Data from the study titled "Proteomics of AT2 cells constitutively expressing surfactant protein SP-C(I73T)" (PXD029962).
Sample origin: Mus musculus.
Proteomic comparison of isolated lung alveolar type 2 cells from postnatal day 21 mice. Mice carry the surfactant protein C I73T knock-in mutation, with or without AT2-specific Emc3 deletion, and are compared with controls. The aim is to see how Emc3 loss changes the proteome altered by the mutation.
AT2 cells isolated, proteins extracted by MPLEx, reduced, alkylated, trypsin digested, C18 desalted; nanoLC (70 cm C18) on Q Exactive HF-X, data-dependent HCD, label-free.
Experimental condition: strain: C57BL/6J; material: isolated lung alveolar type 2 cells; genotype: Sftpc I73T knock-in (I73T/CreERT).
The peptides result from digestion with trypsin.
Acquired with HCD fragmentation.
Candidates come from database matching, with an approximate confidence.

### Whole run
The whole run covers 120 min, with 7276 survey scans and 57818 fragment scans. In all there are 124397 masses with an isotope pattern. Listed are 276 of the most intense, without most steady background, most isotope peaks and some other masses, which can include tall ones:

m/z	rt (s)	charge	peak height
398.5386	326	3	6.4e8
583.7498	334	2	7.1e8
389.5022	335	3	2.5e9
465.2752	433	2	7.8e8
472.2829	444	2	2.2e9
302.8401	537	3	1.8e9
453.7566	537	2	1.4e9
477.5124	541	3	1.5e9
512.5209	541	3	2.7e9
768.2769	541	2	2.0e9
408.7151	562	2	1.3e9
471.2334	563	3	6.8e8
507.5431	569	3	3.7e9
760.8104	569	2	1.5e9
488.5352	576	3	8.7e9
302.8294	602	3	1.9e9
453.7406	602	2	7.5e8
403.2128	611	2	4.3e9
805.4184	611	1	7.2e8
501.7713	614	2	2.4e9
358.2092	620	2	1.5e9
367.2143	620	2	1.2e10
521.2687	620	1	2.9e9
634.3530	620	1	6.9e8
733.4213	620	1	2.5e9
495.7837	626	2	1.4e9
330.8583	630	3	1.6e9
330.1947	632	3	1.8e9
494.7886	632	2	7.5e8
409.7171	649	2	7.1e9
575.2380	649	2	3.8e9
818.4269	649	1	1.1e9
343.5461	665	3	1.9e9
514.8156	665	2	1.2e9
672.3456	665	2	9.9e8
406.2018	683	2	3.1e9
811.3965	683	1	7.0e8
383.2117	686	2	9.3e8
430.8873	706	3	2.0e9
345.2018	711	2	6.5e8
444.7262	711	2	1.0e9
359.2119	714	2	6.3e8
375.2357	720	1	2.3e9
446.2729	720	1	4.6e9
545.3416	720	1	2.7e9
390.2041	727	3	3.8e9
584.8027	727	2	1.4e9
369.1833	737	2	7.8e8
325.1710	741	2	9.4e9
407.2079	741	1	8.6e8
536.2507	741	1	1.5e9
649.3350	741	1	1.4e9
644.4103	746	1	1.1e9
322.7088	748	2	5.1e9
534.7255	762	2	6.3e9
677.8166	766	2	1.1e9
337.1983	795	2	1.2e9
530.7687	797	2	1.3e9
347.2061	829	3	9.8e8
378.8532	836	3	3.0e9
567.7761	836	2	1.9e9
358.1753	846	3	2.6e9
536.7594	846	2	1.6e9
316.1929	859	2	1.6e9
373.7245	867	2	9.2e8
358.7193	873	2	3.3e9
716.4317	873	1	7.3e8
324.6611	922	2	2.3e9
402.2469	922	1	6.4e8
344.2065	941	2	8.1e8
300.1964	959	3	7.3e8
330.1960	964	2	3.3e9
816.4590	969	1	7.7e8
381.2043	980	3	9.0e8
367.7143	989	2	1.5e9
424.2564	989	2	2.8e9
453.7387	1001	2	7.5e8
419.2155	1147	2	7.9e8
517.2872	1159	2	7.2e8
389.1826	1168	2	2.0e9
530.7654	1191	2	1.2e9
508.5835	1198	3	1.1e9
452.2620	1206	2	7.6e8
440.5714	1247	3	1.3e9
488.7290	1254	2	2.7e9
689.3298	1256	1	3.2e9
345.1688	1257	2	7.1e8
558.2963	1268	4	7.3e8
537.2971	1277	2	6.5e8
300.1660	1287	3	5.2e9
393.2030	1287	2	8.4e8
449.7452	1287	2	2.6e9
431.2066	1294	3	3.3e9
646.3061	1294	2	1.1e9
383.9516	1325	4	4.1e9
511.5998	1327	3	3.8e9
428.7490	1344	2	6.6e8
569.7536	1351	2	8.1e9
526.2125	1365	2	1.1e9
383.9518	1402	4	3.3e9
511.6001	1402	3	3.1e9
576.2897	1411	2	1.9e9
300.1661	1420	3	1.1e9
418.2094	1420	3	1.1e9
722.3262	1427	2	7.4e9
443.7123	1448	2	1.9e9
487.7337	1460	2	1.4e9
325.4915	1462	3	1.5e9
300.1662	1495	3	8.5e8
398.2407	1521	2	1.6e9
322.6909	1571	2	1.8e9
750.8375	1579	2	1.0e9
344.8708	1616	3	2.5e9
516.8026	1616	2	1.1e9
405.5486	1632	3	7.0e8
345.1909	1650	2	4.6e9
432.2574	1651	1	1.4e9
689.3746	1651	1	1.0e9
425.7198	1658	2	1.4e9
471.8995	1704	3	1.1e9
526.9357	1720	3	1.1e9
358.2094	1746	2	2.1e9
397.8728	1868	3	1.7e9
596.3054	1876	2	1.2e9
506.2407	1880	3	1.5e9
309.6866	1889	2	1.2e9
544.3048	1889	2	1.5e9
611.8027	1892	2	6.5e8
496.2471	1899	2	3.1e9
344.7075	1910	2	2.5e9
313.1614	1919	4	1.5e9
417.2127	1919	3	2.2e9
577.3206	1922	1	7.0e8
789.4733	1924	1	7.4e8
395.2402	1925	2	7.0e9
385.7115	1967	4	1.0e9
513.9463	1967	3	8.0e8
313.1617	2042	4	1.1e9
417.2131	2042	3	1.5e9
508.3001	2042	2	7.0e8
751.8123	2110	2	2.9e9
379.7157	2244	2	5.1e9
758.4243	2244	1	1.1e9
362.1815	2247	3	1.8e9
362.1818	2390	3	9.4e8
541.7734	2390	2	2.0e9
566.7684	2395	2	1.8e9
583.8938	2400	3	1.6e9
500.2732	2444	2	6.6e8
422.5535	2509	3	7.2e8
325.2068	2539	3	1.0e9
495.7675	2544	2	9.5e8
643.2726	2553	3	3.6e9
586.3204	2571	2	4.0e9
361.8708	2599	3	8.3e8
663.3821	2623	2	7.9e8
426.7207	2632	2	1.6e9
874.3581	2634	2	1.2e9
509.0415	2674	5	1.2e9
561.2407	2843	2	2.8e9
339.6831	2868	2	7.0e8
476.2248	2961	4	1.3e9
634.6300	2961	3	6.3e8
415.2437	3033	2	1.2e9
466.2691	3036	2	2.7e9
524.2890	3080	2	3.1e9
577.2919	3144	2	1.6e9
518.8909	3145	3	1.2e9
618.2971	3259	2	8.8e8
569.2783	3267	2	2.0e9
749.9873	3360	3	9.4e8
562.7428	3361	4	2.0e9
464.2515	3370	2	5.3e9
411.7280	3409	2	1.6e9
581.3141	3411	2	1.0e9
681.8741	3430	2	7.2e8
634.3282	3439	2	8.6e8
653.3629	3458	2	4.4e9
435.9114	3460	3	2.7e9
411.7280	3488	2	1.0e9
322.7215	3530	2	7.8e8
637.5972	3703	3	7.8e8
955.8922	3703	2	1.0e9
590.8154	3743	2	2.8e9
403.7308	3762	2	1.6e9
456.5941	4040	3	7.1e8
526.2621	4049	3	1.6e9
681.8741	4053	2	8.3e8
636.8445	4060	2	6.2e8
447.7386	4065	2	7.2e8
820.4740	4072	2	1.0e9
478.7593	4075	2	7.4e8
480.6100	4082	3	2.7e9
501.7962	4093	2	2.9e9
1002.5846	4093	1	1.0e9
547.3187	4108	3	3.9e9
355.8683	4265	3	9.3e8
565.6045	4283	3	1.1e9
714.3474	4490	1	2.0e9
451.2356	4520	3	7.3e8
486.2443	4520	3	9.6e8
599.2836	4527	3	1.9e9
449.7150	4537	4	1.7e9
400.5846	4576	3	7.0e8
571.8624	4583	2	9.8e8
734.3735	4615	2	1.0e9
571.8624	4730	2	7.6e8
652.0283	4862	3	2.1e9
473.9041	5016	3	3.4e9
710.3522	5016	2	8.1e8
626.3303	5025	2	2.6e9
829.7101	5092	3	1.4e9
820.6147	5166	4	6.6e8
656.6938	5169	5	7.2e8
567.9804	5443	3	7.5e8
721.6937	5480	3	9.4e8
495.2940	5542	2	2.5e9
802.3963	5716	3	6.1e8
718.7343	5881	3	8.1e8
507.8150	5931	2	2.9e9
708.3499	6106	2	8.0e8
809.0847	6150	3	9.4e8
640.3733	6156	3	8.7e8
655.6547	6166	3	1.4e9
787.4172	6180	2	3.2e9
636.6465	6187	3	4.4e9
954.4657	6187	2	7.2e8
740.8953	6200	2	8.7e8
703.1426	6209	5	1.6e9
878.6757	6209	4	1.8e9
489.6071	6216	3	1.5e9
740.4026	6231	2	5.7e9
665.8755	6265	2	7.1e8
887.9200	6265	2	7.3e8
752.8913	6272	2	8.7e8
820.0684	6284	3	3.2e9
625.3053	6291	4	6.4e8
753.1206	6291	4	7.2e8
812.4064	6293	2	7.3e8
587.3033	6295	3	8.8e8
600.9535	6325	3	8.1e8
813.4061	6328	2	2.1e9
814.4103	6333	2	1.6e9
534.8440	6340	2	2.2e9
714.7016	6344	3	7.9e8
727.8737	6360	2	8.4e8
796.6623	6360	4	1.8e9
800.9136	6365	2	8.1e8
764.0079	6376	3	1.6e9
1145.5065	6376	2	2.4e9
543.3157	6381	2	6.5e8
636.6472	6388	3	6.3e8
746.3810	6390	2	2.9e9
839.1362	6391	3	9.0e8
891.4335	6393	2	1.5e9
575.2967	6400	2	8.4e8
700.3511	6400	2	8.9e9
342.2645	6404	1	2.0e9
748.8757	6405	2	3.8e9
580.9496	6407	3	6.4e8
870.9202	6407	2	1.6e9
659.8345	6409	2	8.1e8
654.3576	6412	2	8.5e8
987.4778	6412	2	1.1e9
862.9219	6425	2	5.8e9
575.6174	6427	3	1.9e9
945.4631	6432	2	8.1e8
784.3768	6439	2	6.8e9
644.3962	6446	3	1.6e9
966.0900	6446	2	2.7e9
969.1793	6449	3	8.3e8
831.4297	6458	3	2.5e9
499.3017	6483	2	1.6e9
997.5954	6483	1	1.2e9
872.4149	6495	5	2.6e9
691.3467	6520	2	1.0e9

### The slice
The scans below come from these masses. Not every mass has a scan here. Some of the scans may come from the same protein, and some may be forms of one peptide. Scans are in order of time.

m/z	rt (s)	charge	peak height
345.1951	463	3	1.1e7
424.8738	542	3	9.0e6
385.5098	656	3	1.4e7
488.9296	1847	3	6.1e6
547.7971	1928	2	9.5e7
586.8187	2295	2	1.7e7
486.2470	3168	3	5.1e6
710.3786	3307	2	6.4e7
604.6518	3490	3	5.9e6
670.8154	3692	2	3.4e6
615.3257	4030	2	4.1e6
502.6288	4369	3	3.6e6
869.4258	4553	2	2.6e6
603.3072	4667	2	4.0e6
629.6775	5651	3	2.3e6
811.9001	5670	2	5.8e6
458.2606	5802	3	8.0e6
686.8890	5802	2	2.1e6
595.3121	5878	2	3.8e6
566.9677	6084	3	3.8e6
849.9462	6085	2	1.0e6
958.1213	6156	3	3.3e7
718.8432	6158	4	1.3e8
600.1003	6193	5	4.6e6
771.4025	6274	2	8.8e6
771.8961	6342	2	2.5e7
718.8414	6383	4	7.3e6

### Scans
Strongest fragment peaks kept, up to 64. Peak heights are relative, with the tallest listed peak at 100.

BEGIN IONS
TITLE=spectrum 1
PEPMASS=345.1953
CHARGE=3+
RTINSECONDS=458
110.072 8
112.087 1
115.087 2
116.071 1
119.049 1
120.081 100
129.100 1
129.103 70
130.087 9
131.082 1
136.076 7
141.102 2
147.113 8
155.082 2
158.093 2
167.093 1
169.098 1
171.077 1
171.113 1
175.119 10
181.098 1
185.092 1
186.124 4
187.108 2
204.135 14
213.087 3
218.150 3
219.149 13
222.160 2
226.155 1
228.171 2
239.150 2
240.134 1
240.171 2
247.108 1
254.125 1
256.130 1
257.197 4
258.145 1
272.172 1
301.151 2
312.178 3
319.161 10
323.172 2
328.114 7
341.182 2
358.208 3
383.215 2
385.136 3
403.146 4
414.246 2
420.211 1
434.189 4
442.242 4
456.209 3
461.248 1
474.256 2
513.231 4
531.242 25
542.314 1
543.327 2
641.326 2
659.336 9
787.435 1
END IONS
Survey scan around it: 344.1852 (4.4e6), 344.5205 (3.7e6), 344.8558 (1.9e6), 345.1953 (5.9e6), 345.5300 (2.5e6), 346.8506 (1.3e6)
Putative peptide: FVKKPDDGK (99%)
From: Lactoylglutathione lyase (Glo1, Q9CPU0)
Explained peaks:
y(1)	147.113
y(2)	204.135
y(3)	319.161
y(4)	434.189
y(5)	531.242
y(6)	659.336
y(7)	787.435
b(6)++	358.208
y(1)-H2O	129.103
y(1)-NH3	130.087
y(2)-H2O	186.124
y(2)-NH3	187.108
y(3)-H2O	301.151
y(5)-H2O	513.231
y(6)-H2O	641.326
a(2)	219.149
PD-CO internal	185.092
PD internal	213.087
KP internal	226.155
VK internal	228.171
KK internal	257.197
PDD internal	328.114
KPD internal	341.182
PDDG internal	385.136
KPDD internal	456.209
imm F	120.081

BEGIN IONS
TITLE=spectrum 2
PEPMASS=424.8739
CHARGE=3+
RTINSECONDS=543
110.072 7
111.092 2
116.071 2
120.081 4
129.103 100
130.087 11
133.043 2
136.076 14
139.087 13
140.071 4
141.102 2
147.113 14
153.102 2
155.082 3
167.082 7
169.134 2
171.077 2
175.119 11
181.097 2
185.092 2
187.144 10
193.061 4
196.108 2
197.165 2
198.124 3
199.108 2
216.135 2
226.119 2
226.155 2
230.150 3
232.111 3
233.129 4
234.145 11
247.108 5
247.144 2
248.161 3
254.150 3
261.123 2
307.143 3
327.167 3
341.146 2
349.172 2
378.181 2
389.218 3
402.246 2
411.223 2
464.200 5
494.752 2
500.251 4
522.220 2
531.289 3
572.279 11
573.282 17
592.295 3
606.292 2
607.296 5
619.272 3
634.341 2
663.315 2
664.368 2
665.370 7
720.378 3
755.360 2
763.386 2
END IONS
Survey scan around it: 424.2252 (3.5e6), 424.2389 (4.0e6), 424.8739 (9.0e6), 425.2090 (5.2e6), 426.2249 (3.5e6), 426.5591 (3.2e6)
Putative peptide: EYKPYKDDSK (90%)
From: Bcl-2-associated transcription factor 1 (Bclaf1, Q8K019)
Explained peaks:
y(1)	147.113
y(2)	234.145
y(3)	349.172
y(4)	464.200
y(5)	592.295
y(6)	755.360
y(6)++	378.181
y(1)-H2O	129.103
y(1)-NH3	130.087
y(2)-H2O	216.135
b(4)-H2O	500.251
b(5)-H2O	663.315
YKP internal	389.218
YKDD internal	522.220
PYKDD internal	619.272
imm Y	136.076

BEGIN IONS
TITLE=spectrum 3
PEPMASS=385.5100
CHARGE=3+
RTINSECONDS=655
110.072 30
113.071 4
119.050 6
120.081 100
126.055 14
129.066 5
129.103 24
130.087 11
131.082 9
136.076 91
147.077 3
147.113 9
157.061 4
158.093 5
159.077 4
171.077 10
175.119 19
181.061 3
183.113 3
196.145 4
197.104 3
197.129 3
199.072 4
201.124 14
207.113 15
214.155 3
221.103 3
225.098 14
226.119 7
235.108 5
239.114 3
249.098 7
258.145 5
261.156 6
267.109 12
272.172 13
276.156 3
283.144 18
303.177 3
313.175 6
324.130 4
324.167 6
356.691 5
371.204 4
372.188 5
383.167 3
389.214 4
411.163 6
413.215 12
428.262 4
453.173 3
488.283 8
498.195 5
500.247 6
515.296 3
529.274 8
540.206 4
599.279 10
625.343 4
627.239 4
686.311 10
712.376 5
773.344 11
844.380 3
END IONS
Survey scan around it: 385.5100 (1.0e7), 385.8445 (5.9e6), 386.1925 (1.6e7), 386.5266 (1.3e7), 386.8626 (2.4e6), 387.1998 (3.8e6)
Putative peptide: FYASSGEHEK (99%)
From: Myoferlin (Myof, Q69ZN7)
Explained peaks:
y(1)	147.113
y(2)	276.156
y(3)	413.215
y(3)++	207.113
y(5)	599.279
y(6)	686.311
y(7)	773.344
y(8)	844.380
y(1)-H2O	129.103
y(1)-NH3	130.087
y(2)-H2O	258.145
a(2)	283.144
AS-CO internal	131.082
AS internal	159.077
YA internal	235.108
EH-CO internal	239.114
EH-H2O internal	249.098
EH internal	267.109
GEH internal	324.130
SGEH internal	411.163
GEHE internal	453.173
imm H	110.072
imm F	120.081
imm Y	136.076

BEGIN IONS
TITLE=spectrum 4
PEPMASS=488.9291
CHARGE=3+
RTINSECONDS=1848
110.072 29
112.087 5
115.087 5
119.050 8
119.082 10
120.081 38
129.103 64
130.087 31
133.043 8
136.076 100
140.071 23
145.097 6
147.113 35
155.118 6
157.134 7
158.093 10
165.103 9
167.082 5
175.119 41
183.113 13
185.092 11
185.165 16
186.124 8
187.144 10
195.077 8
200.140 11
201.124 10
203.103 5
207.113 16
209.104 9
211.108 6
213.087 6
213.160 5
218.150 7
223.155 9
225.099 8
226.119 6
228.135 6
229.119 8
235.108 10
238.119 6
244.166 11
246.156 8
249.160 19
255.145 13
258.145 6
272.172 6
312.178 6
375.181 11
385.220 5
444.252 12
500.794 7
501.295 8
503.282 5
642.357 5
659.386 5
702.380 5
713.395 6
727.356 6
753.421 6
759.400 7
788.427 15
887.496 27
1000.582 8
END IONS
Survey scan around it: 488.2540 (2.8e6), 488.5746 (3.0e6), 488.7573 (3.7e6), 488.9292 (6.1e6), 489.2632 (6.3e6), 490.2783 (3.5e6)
Putative peptide: ETAYIVERPSTAK (99%)
From: Bcl-2-associated transcription factor 1 (Bclaf1, Q8K019)
Explained peaks:
y(1)	147.113
y(2)	218.150
y(5)	503.282
y(6)	659.386
y(7)	788.427
y(8)	887.496
y(8)++	444.252
y(9)	1000.582
y(9)++	500.794
y(1)-H2O	129.103
y(1)-NH3	130.087
y(2)-H2O	200.140
y(2)-NH3	201.124
y(6)-NH3	642.357
b(2)-H2O	213.087
a(2)	203.103
VER internal	385.220
imm R-NH3	112.087
imm Y	136.076
y(9)++ iso1	501.295

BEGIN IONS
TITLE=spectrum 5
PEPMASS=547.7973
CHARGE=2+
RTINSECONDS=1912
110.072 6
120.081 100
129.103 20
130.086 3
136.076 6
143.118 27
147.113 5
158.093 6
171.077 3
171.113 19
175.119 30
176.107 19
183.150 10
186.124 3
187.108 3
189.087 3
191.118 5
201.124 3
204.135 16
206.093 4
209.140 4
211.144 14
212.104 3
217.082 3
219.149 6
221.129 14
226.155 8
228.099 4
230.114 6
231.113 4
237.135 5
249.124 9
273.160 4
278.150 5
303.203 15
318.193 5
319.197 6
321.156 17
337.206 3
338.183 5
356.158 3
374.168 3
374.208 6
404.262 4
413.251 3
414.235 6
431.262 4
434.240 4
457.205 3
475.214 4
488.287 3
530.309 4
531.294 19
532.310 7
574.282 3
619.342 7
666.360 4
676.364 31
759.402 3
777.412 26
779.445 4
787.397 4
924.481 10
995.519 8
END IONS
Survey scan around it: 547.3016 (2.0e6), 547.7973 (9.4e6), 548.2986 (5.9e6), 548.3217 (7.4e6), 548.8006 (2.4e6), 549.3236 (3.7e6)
Putative peptide: VAFTGSTQVGK (99%)
From: Aldehyde dehydrogenase 1A1 (Aldh1a1, P24549)
Explained peaks:
y(1)	147.113
y(2)	204.135
y(3)	303.203
y(4)	431.262
y(5)	532.310
y(6)	619.342
y(7)	676.364
y(8)	777.412
y(9)	924.481
y(10)	995.519
b(2)	171.113
y(1)-H2O	129.103
y(1)-NH3	130.086
y(2)-H2O	186.124
y(2)-NH3	187.108
y(4)-H2O	413.251
y(4)-NH3	414.235
y(8)-H2O	759.402
a(2)	143.118
ST-H2O internal	171.077
ST internal	189.087
TQ-H2O internal	212.104
FT-CO internal	221.129
TQ internal	230.114
FT-H2O internal	231.113
FT internal	249.124
GSTQ internal	374.168
imm F	120.081

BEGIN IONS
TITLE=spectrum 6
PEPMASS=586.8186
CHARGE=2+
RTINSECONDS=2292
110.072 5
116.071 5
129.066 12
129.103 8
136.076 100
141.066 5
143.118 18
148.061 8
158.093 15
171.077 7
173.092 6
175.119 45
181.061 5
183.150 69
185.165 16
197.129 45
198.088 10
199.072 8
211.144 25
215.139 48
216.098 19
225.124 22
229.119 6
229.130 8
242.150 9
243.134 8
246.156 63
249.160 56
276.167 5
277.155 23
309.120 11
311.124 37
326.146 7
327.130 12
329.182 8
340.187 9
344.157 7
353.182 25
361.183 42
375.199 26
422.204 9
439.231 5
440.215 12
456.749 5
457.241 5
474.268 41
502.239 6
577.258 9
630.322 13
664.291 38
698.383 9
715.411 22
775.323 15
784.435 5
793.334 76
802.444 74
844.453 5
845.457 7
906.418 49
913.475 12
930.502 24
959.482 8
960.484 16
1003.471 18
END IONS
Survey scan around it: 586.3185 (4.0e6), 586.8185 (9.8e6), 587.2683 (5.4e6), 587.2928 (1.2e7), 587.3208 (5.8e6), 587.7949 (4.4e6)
Putative peptide: ELQSQIVEAR (99%)
From: Dolichol-phosphate mannosyltransferase subunit 3 (Dpm3, Q9D1Q4)
Explained peaks:
y(1)	175.119
y(2)	246.156
y(3)	375.199
y(4)	474.268
y(6)	715.411
y(7)	802.444
y(8)	930.502
b(2)	243.134
y(1)-NH3	158.093
y(2)-NH3	229.130
y(4)-NH3	457.241
y(6)-NH3	698.383
y(7)-H2O	784.435
y(8)-NH3	913.475
y(8)-H2O++	456.749
b(2)-H2O	225.124
b(3)-H2O	353.182
b(4)-H2O	440.215
a(2)	215.139
QSQ-H2O internal	326.146
LQS internal	329.182
QSQ internal	344.157

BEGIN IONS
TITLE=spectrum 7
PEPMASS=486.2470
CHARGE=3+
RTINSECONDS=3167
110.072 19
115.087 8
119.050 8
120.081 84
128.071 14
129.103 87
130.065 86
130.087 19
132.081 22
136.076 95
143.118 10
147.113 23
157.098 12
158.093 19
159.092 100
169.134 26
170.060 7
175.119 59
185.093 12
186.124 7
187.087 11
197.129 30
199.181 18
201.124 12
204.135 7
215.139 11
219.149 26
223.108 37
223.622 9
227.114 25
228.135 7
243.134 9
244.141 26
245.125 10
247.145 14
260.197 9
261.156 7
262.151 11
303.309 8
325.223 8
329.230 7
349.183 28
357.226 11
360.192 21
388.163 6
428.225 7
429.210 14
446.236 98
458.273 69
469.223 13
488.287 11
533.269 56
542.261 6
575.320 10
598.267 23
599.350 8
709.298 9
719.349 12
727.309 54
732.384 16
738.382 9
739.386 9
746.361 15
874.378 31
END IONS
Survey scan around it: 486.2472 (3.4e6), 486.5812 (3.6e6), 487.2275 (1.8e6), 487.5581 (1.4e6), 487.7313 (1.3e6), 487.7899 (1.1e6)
Putative peptide: SYKPVYWSPSSR (99%)
From: Isoleucine--tRNA ligase, mitochondrial (Iars2, Q8BIJ6)
Explained peaks:
y(1)	175.119
y(2)	262.151
y(3)	349.183
y(4)	446.236
y(4)++	223.622
y(5)	533.269
y(6)	719.349
b(5)	575.320
b(6)	738.382
y(1)-NH3	158.093
y(2)-H2O	244.141
y(2)-NH3	245.125
y(4)-H2O	428.225
y(4)-NH3	429.210
a(2)	223.108
KPV internal	325.223
PVY internal	360.192
YKPV internal	488.287
imm Y	136.076
imm W	159.092

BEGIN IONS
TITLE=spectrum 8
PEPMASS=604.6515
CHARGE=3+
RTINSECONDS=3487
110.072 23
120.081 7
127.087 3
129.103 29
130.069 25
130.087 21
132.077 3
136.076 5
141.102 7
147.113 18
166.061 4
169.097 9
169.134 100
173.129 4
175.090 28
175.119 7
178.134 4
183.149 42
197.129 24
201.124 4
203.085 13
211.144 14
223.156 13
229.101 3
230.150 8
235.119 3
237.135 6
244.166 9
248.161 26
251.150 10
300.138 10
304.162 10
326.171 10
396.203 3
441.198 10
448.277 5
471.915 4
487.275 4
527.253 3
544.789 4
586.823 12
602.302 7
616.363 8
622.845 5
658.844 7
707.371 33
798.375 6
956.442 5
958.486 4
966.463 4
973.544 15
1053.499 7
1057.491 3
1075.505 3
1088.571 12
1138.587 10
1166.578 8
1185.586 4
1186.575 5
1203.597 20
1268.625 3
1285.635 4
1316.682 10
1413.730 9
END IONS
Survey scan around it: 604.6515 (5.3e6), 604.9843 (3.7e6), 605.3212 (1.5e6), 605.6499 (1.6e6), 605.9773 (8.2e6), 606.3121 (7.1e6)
Putative peptide: MAPVPLDDSNRPASLTK (99%)
From: Bcl-2-associated transcription factor 1 (Bclaf1, Q8K019)
Explained peaks:
y(1)	147.113
y(2)	248.161
y(4)	448.277
y(6)	616.363
y(9)	973.544
y(9)++	487.275
y(10)	1088.571
y(10)++	544.789
y(11)	1203.597
y(11)++	602.302
y(12)	1316.682
y(12)++	658.844
y(13)	1413.730
y(13)++	707.371
b(2)	203.085
b(3)	300.138
y(1)-H2O	129.103
y(1)-NH3	130.087
y(2)-H2O	230.150
y(11)-H2O	1185.586
y(11)-NH3	1186.575
a(2)	175.090
PLD internal	326.171
PLDD internal	441.198

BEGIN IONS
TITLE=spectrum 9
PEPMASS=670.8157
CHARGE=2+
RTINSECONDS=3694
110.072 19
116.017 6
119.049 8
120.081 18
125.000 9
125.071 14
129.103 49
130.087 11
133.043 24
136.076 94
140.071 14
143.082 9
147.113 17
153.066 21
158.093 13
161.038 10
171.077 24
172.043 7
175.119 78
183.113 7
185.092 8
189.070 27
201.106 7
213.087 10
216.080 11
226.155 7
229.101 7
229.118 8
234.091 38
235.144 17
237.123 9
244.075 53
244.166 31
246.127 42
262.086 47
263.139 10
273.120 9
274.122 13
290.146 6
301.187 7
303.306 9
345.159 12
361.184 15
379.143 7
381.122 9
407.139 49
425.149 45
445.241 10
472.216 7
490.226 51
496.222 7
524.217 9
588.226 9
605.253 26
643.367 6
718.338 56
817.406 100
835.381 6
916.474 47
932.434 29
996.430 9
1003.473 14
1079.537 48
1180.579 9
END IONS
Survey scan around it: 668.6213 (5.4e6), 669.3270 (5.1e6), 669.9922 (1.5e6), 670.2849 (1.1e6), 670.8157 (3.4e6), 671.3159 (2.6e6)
Putative peptide: C(cam)TYVVLDEADR (99%)
From: Probable ATP-dependent RNA helicase DDX23 (Ddx23, D3Z0M9)
Explained peaks:
y(1)	175.119
y(2)	290.146
y(3)	361.184
y(4)	490.226
y(5)	605.253
y(6)	718.338
y(7)	817.406
y(8)	916.474
y(9)	1079.537
y(10)	1180.579
b(2)	262.086
b(3)	425.149
b(4)	524.217
y(1)-NH3	158.093
y(2)-NH3	273.120
y(4)-H2O	472.216
y(5)-NH3	588.226
b(2)-H2O	244.075
b(3)-H2O	407.139
a(1)	133.043
a(2)	234.091
a(4)	496.222
LD internal	229.118
YV-CO internal	235.144
YV internal	263.139
imm Y	136.076

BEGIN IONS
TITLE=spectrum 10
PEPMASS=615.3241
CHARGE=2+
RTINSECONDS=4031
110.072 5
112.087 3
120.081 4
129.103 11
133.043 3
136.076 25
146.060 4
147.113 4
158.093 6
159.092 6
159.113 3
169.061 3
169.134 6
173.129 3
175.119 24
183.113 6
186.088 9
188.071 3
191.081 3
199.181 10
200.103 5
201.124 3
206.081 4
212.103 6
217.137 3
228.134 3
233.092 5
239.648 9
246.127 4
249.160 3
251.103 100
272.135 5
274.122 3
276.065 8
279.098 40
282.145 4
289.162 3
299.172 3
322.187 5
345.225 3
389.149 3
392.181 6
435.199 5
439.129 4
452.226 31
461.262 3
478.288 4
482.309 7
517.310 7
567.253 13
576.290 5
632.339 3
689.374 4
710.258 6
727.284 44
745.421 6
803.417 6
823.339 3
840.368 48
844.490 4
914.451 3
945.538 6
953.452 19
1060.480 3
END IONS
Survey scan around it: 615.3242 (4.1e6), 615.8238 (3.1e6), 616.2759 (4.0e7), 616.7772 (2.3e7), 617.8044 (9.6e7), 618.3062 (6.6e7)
Putative peptide: (pyro)-QVAQNLDRFR (90%)
From: Delta-1-pyrroline-5-carboxylate dehydrogenase, mitochondrial (Aldh4a1, Q8CHT0)
Explained peaks:
y(1)	175.119
y(2)	322.187
y(3)	478.288
b(3)	282.145
y(1)-NH3	158.093
y(3)-NH3	461.262
y(4)-NH3	576.290
y(5)-NH3	689.374
y(6)-NH3	803.417
a(2)	183.113
imm R-NH3	112.087
imm F	120.081

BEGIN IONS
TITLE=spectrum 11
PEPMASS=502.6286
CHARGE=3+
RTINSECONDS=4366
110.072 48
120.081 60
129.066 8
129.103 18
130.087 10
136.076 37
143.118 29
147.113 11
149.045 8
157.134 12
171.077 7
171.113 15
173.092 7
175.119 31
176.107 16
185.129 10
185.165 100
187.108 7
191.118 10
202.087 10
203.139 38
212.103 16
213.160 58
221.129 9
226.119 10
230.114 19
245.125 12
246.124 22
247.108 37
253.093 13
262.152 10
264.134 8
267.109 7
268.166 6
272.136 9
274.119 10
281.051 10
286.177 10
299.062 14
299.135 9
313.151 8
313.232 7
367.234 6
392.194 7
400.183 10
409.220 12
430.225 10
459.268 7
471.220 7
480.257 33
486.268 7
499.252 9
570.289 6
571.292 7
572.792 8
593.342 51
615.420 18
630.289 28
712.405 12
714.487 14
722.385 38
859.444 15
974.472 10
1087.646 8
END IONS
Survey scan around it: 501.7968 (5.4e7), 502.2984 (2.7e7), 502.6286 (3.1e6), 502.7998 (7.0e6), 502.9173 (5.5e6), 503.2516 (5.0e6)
Putative peptide: VAFTGSTQVGK(cam)LIK (35%)
From: Aldehyde dehydrogenase 1A1 (Aldh1a1, P24549), if the peptide is right
Explained peaks:
y(1)	147.113
y(5)	615.420
y(6)	714.487
y(10)	1087.646
b(2)	171.113
y(1)-H2O	129.103
y(1)-NH3	130.087
a(2)	143.118
imm F	120.081

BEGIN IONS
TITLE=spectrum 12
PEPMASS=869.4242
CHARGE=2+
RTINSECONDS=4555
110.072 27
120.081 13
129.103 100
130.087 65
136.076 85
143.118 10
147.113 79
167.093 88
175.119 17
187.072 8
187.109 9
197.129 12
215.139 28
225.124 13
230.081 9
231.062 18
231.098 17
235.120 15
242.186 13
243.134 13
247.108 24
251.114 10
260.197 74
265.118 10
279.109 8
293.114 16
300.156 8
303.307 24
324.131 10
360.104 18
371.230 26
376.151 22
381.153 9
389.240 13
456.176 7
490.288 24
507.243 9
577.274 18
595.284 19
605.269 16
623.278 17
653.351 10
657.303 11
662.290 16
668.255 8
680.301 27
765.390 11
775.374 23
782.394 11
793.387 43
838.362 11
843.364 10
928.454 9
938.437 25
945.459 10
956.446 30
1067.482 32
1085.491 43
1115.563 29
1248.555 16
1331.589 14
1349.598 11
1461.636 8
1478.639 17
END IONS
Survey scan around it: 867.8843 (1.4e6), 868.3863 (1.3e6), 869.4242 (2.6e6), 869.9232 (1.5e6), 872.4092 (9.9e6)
Putative peptide: ELGEH(cam)GLYEYTELK (60%); or ELGE(cam)HGLYEYTELK (10%)
From: Aldehyde dehydrogenase 1A1 (Aldh1a1, P24549) (or a close relative), if the peptide is right
Explained peaks, taking the likeliest candidate:
y(1)	147.113
y(2)	260.197
y(3)	389.240
y(4)	490.288
y(5)	653.351
y(6)	782.394
y(7)	945.459
y(9)	1115.563
b(2)	243.134
b(3)	300.156
b(5)	623.278
b(6)	680.301
b(7)	793.387
b(8)	956.446
b(9)	1085.491
b(10)	1248.555
b(11)	1349.598
b(12)	1478.639
y(1)-H2O	129.103
y(1)-NH3	130.087
y(2)-H2O	242.186
y(3)-H2O	371.230
b(2)-H2O	225.124
b(5)-H2O	605.269
b(6)-H2O	662.290
b(7)-H2O	775.374
b(8)-H2O	938.437
b(9)-H2O	1067.482
b(11)-H2O	1331.589
a(2)	215.139
a(5)	595.284
a(7)	765.390
a(8)	928.454
GE internal	187.072
TE internal	231.098
YT-H2O internal	247.108
YT internal	265.118
YE internal	293.114
EH(cam) internal	324.131
GEH(cam) internal	381.153
YEY internal	456.176
YTEL internal	507.243
imm H	110.072
imm Y	136.076

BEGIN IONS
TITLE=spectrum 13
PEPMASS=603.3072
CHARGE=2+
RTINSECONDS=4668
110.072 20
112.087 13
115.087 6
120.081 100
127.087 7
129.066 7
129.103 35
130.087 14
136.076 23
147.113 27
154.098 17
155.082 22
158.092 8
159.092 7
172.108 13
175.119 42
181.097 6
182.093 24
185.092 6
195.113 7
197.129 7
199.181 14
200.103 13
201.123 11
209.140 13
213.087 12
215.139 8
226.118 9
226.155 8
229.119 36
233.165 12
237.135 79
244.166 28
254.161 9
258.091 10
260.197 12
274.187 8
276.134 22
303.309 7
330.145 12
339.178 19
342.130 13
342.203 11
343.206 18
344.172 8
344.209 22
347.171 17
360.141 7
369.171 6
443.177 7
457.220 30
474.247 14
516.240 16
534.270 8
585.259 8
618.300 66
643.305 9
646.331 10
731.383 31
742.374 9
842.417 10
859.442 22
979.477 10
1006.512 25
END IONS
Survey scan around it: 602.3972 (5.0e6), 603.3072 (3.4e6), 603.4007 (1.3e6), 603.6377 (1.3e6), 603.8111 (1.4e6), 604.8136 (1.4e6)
Putative peptide: QAFQIGSP(ox)WR (65%); or QAFQIGSPW(ox)R (5%)
From: Aldehyde dehydrogenase 1A1 (Aldh1a1, P24549) (or a close relative), if the peptide is right
Explained peaks, taking the likeliest candidate:
y(1)	175.119
y(3)	474.247
y(5)	618.300
y(6)	731.383
y(7)	859.442
y(8)	1006.512
b(2)	200.103
b(3)	347.171
y(1)-NH3	158.092
y(2)-NH3	344.172
y(7)-NH3	842.417
b(2)-H2O	182.093
b(3)-NH3	330.145
b(4)-H2O	457.220
a(2)	172.108
imm R-NH3	112.087
imm F	120.081
imm W	159.092

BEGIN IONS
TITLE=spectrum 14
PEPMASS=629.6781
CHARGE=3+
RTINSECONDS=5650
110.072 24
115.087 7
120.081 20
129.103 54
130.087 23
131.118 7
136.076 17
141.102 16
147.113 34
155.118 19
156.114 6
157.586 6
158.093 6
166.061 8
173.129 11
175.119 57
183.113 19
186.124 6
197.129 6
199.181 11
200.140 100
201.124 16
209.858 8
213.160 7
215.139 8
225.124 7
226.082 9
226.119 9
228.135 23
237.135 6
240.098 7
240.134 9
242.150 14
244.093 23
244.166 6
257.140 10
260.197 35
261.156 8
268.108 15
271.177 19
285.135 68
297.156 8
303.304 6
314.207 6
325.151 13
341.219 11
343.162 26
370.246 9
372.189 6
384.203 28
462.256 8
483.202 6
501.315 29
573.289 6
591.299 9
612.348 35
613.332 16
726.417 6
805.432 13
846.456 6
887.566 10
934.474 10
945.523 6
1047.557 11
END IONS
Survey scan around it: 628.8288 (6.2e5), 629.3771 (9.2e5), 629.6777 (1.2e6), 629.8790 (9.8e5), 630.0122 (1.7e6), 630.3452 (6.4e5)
Putative peptide: NIIQQDKLETLESDIK (99%)
From: Phosphatidylinositol 4-phosphate 3-kinase C2 domain-containing subunit alpha (Pik3c2a, Q61194)
Explained peaks:
y(1)	147.113
y(2)	260.197
y(4)	462.256
y(5)	591.299
y(7)	805.432
y(8)	934.474
y(9)	1047.557
b(2)	228.135
b(3)	341.219
y(1)-H2O	129.103
y(1)-NH3	130.087
y(5)-H2O	573.289
a(2)	200.140
QDK internal	372.189

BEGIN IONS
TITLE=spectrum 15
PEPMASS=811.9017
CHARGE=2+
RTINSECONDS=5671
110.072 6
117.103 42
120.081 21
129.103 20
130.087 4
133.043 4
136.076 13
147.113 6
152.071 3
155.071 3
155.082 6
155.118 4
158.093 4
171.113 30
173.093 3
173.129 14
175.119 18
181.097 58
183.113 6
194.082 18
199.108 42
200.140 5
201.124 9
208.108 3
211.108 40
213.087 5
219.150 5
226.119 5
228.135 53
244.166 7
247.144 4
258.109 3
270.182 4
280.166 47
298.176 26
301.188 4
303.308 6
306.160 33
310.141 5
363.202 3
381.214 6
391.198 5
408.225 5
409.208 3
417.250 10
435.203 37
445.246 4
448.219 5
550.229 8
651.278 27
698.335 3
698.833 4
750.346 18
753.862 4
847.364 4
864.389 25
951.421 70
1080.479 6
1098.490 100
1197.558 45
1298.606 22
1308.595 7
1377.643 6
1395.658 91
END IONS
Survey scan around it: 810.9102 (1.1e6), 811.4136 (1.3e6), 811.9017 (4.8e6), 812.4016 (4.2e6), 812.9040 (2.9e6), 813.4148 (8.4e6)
Putative peptide: VQPTVFSNVTDEMR (99%)
From: Aldehyde dehydrogenase 1A1 (Aldh1a1, P24549) (or a close relative)
Explained peaks:
y(1)	175.119
y(2)	306.160
y(3)	435.203
y(4)	550.229
y(5)	651.278
y(6)	750.346
y(7)	864.389
y(8)	951.421
y(9)	1098.490
y(10)	1197.558
y(11)	1298.606
y(12)	1395.658
y(12)++	698.335
b(2)	228.135
y(1)-NH3	158.093
y(7)-NH3	847.364
y(9)-H2O	1080.479
y(12)-H2O	1377.643
b(2)-NH3	211.108
b(4)-H2O	408.225
b(4)-NH3	409.208
a(2)	200.140
PT-CO internal	171.113
TV-CO internal	173.129
PT-H2O internal	181.097
TV-H2O internal	183.113
PT internal	199.108
TV internal	201.124
VF-CO internal	219.150
QP internal	226.119
VF internal	247.144
PTV-H2O internal	280.166
PTV internal	298.176
PTVF internal	445.246
VFSN internal	448.219
imm F	120.081
y(12)++ iso1	698.833

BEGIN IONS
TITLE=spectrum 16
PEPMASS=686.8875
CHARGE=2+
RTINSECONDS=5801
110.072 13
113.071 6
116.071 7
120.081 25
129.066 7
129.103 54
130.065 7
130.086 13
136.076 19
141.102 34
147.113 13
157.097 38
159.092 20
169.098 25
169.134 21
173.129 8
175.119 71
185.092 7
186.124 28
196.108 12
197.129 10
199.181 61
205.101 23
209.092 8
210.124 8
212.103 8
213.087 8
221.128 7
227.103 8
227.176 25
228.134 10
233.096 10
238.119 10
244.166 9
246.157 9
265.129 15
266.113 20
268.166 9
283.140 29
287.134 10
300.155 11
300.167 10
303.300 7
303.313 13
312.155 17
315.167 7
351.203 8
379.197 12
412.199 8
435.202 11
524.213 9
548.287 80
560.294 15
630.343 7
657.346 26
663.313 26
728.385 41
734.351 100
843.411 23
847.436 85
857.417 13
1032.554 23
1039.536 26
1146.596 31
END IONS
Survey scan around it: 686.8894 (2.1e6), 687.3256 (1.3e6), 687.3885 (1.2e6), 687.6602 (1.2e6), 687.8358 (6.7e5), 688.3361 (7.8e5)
Putative peptide: LLNK(cam)LADLMER (90%)
From: Aldehyde dehydrogenase 1A1 (Aldh1a1, P24549) (or a close relative)
Explained peaks:
y(1)	175.119
y(3)	435.202
y(4)	548.287
y(5)	663.313
y(6)	734.351
y(7)	847.436
y(8)	1032.554
y(9)	1146.596
y(10)++	630.343
b(2)	227.176
y(2)-NH3	287.134
a(2)	199.181
LAD internal	300.155

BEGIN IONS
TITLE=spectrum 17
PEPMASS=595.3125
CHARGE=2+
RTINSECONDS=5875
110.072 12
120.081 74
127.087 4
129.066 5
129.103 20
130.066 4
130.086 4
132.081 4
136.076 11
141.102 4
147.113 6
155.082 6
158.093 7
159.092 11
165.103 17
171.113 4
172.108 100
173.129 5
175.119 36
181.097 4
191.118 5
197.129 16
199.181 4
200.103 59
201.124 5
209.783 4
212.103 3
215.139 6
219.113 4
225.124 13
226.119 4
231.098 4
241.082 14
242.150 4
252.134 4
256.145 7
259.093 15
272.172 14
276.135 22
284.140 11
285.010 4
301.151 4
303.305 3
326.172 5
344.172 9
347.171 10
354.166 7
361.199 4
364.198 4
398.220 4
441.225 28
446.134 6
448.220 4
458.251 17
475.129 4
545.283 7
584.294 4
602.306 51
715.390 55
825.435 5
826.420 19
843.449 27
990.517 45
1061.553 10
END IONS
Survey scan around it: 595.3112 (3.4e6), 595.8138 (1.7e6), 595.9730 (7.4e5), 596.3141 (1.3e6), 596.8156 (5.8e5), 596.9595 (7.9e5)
Putative peptide: QAFQIGSPWR (99%)
From: Aldehyde dehydrogenase 1A1 (Aldh1a1, P24549) (or a close relative)
Explained peaks:
y(1)	175.119
y(2)	361.199
y(3)	458.251
y(4)	545.283
y(5)	602.306
y(6)	715.390
y(7)	843.449
y(8)	990.517
y(9)	1061.553
b(2)	200.103
b(3)	347.171
y(1)-NH3	158.093
y(2)-NH3	344.172
y(3)-NH3	441.225
y(5)-H2O	584.294
y(7)-H2O	825.435
y(7)-NH3	826.420
a(2)	172.108
IG internal	171.113
AF-CO internal	191.118
AF internal	219.113
QI internal	242.150
PW-CO internal	256.145
FQ internal	276.135
PW internal	284.140
imm F	120.081
imm W	159.092

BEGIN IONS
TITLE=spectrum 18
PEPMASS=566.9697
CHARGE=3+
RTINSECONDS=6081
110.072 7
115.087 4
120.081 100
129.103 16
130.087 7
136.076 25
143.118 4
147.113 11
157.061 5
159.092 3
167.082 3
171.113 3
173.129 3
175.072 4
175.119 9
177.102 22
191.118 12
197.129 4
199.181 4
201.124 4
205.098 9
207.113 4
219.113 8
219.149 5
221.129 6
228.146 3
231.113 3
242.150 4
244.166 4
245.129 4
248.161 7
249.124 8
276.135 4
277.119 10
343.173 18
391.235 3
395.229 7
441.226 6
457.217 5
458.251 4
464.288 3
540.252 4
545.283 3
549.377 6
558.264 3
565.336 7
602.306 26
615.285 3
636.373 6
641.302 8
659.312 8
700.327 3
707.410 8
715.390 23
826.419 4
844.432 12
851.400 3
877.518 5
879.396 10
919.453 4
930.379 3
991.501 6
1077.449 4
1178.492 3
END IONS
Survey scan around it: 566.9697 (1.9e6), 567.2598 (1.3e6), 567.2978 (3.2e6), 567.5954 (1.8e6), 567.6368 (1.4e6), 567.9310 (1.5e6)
Putative peptide: RAN(deam)NTTYGLAAGLFTK (90%); or RANN(deam)TTYGLAAGLFTK (5%)
From: Aldehyde dehydrogenase 1A1 (Aldh1a1, P24549)
Explained peaks, taking the likeliest candidate:
y(1)	147.113
y(2)	248.161
y(3)	395.229
y(5)	565.336
y(6)	636.373
y(7)	707.410
y(9)	877.518
b(2)	228.146
b(3)	343.173
b(4)	457.217
b(5)	558.264
b(6)	659.312
b(8)	879.396
y(1)-H2O	129.103
y(1)-NH3	130.087
b(5)-H2O	540.252
b(6)-H2O	641.302
a(8)	851.400
GL-CO internal	143.118
GL internal	171.113
FT-CO internal	221.129
FT-H2O internal	231.113
GLA internal	242.150
FT internal	249.124
imm F	120.081
imm Y	136.076

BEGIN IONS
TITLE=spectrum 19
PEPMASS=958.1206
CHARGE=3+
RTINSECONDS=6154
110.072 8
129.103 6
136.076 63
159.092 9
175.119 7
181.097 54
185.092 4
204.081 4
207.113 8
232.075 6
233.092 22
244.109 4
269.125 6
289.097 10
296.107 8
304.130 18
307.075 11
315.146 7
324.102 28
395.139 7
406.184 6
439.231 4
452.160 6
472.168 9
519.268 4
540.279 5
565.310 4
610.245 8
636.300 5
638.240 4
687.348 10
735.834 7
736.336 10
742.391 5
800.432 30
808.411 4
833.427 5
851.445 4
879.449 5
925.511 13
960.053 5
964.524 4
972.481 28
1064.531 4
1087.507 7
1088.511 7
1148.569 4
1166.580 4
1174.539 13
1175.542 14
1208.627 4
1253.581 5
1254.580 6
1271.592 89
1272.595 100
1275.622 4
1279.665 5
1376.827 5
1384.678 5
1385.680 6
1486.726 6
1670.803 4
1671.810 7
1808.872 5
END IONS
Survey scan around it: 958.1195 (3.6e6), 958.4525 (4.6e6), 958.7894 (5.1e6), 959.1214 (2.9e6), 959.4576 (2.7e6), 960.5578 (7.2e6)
Putative peptide: YC(cam)AGWADKIHGQTIPSDGDIFTYTR (99%)
From: Aldehyde dehydrogenase 1A1 (Aldh1a1, P24549)
Explained peaks:
y(1)	175.119
y(3)	439.231
y(4)	540.279
y(5)	687.348
y(6)	800.432
y(8)	972.481
y(9)	1087.507
y(10)	1174.539
y(11)	1271.592
y(11)++	636.300
y(12)	1384.678
y(15)	1670.803
b(2)	324.102
b(3)	395.139
b(4)	452.160
b(5)	638.240
y(11)-H2O	1253.581
b(13)-H2O++	735.834
a(2)	296.107
a(5)	610.245
PS internal	185.092
C(cam)A-CO internal	204.081
C(cam)A internal	232.075
GW internal	244.109
C(cam)AG internal	289.097
AGW internal	315.146
PSDGD internal	472.168
imm H	110.072
imm Y	136.076
imm W	159.092
b(13)-H2O++ iso1	736.336
y(9) iso1	1088.511
y(10) iso1	1175.542
y(11)-H2O iso1	1254.580
y(11) iso1	1272.595
y(12) iso1	1385.680
y(15) iso1	1671.810

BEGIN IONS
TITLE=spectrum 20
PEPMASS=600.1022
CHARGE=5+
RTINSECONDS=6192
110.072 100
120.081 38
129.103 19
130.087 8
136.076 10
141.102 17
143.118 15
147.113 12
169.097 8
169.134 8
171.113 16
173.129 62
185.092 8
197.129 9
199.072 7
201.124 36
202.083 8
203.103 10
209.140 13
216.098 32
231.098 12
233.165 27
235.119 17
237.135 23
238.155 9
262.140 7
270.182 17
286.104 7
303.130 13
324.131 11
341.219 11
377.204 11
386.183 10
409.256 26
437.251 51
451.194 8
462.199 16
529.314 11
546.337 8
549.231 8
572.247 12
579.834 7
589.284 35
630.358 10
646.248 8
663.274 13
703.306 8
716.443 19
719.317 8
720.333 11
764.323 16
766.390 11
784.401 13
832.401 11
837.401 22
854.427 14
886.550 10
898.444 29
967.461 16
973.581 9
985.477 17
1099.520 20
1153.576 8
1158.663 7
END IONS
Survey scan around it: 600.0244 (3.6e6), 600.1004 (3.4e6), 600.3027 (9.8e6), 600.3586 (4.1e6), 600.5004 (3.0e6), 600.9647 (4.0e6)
Putative peptide: unidentified

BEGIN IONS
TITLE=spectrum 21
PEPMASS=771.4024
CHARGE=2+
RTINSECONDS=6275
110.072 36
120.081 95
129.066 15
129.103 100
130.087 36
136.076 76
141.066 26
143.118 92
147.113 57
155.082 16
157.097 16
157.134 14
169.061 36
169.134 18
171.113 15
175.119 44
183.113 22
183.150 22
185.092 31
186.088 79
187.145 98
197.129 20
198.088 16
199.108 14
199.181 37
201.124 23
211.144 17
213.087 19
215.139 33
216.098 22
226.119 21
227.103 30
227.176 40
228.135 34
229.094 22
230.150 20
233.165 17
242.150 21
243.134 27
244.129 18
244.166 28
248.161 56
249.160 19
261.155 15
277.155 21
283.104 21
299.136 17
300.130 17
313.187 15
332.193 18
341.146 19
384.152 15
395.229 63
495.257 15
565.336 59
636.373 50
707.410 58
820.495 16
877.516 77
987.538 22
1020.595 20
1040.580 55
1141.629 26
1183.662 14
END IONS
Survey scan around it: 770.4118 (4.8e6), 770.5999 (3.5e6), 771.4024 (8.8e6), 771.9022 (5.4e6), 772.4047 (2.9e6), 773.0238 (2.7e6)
Against scan 18, this peptide measures about 157.10 Da lighter. The peaks in common include scan 18's y(1), y(2), y(3), y(5), y(6), y(7) and y(9).
Putative peptide: ANNTTYGLAAGLFTK (99%)
From: Aldehyde dehydrogenase 1A1 (Aldh1a1, P24549)
Explained peaks:
y(1)	147.113
y(2)	248.161
y(3)	395.229
y(5)	565.336
y(6)	636.373
y(7)	707.410
y(8)	820.495
y(9)	877.516
y(10)	1040.580
y(11)	1141.629
b(2)	186.088
b(3)	300.130
y(1)-H2O	129.103
y(1)-NH3	130.087
y(2)-H2O	230.150
b(2)-NH3	169.061
b(3)-NH3	283.104
b(4)-NH3	384.152
AG internal	129.066
GL-CO internal	143.118
GL internal	171.113
NT-H2O internal	198.088
NT internal	216.098
NN internal	229.094
GLA internal	242.150
GLAA internal	313.187
imm F	120.081
imm Y	136.076

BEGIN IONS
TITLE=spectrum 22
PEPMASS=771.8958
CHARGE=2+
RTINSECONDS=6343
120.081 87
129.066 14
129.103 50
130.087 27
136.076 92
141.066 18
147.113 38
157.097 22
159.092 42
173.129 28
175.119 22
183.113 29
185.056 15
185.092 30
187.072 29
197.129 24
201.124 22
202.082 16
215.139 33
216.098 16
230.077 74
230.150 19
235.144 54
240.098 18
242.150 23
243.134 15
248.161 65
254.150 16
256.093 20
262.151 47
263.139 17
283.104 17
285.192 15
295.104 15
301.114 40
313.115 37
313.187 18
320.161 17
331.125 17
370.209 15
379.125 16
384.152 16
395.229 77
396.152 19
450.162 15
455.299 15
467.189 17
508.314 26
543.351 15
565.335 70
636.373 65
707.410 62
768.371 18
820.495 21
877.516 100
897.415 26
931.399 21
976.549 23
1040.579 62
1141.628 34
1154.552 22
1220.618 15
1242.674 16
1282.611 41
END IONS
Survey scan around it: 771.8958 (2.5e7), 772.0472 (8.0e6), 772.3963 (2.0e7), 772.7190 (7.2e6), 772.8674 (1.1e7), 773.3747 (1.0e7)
Relative to scan 21, the neutral mass is about 0.99 Da heavier. Shared peaks include scan 21's y(3), y(5), y(6), y(7), y(8), y(9), y(10) and y(11). Shifted by that mass: that scan's b(2) to 187.072, b(3) to 301.114.
Putative peptide: AN(deam)NTTYGLAAGLFTK (95%)
From: Aldehyde dehydrogenase 1A1 (Aldh1a1, P24549)
Explained peaks:
y(1)	147.113
y(2)	248.161
y(3)	395.229
y(4)	508.314
y(5)	565.335
y(6)	636.373
y(7)	707.410
y(8)	820.495
y(9)	877.516
y(10)	1040.579
y(11)	1141.628
y(12)	1242.674
b(2)	187.072
b(3)	301.114
y(1)-H2O	129.103
y(1)-NH3	130.087
y(2)-H2O	230.150
b(3)-H2O	283.104
b(4)-H2O	384.152
AG internal	129.066
N(deam)N-CO internal	202.082
NT internal	216.098
N(deam)N internal	230.077
GLA internal	242.150
N(deam)NT-H2O internal	313.115
GLAA internal	313.187
N(deam)NT internal	331.125
imm F	120.081
imm Y	136.076

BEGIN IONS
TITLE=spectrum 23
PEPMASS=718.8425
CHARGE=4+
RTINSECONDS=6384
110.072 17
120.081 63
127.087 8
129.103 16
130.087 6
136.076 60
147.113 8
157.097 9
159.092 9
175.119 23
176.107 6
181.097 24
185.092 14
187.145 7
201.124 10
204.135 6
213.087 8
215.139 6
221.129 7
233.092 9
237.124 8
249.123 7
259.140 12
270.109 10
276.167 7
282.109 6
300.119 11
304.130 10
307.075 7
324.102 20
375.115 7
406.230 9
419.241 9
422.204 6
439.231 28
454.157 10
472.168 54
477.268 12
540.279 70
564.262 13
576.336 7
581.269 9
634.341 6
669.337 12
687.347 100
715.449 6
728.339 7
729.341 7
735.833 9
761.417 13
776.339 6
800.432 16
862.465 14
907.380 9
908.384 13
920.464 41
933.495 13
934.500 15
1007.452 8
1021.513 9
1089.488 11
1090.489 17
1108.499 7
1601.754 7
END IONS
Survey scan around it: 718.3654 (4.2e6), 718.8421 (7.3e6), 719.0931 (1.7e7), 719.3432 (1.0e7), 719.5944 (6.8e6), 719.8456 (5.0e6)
The same neutral mass as scan 19, at another charge, but 4 min later. Recurring here: scan 19's b(2), y(1), y(3), y(4), y(5) and y(6).
Putative peptide: YC(cam)AGWADKIHGQTIPSDGDIFTYTR (90%)
From: Aldehyde dehydrogenase 1A1 (Aldh1a1, P24549)
Explained peaks:
y(1)	175.119
y(2)	276.167
y(3)	439.231
y(4)	540.279
y(5)	687.347
y(6)	800.432
b(2)	324.102
b(14)	1601.754
b(20)+++	729.341
y(2)-NH3	259.140
y(3)-NH3	422.204
y(5)-H2O	669.337
b(13)-H2O++	735.833
PS-CO internal	157.097
PS internal	185.092
TI-CO internal	187.145
TI internal	215.139
FT-CO internal	221.129
FT internal	249.123
PSD-H2O internal	282.109
PSD internal	300.119
SDGD internal	375.115
PSDGD internal	472.168
imm H	110.072
imm F	120.081
imm Y	136.076
imm W	159.092

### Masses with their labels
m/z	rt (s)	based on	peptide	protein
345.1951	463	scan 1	FVKKPDDGK	Glo1
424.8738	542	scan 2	EYKPYKDDSK	Bclaf1
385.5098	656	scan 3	FYASSGEHEK	Myof
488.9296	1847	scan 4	ETAYIVERPSTAK	Bclaf1
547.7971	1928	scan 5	VAFTGSTQVGK	Aldh1a1
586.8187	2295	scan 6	ELQSQIVEAR	Dpm3
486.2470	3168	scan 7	SYKPVYWSPSSR	Iars2
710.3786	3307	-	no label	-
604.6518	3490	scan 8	MAPVPLDDSNRPASLTK	Bclaf1
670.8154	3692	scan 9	C(cam)TYVVLDEADR	Ddx23
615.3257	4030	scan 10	(pyro)-QVAQNLDRFR	Aldh4a1
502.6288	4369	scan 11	VAFTGSTQVGK(cam)LIK (only a guess)	Aldh1a1, if the peptide is right
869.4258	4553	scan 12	ELGEH(cam)GLYEYTELK (uncertain)	Aldh1a1 (or a close relative), if the peptide is right
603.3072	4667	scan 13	QAFQIGSP(ox)WR (uncertain)	Aldh1a1 (or a close relative), if the peptide is right
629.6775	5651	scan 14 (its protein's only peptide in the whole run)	NIIQQDKLETLESDIK	Pik3c2a (rests on one peptide)
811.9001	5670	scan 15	VQPTVFSNVTDEMR	Aldh1a1 (or a close relative)
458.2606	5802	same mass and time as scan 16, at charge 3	LLNK(cam)LADLMER	Aldh1a1 (or a close relative)
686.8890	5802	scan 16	LLNK(cam)LADLMER	Aldh1a1 (or a close relative)
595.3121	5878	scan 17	QAFQIGSPWR	Aldh1a1 (or a close relative)
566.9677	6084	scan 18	RAN(deam)NTTYGLAAGLFTK (site uncertain)	Aldh1a1
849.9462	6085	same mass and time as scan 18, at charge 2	RAN(deam)NTTYGLAAGLFTK (site uncertain)	Aldh1a1
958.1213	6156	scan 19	YC(cam)AGWADKIHGQTIPSDGDIFTYTR	Aldh1a1
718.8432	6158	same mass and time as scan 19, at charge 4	YC(cam)AGWADKIHGQTIPSDGDIFTYTR	Aldh1a1
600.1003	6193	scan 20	no label	-
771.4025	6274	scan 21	ANNTTYGLAAGLFTK	Aldh1a1
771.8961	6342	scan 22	AN(deam)NTTYGLAAGLFTK	Aldh1a1
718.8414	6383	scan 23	YC(cam)AGWADKIHGQTIPSDGDIFTYTR	Aldh1a1

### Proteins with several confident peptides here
- Scans 2, 4 and 8: 3 peptides of Bcl-2-associated transcription factor 1 (Bclaf1, Q8K019). These scans cover residues 461-473, 549-565 and 730-739 of its 919 residues.
- Scans 5, 15, 16, 17, 18, 19, 21, 22 and 23: 7 peptides of Aldehyde dehydrogenase 1A1 (Aldh1a1, P24549). These scans cover residues 69-78, 88-98, 132-156, 242-252, 382-395 and 420-435 of its 501 residues. 3 of the peptides could also come from a close relative. Scans 11, 12 and 13 may belong here too.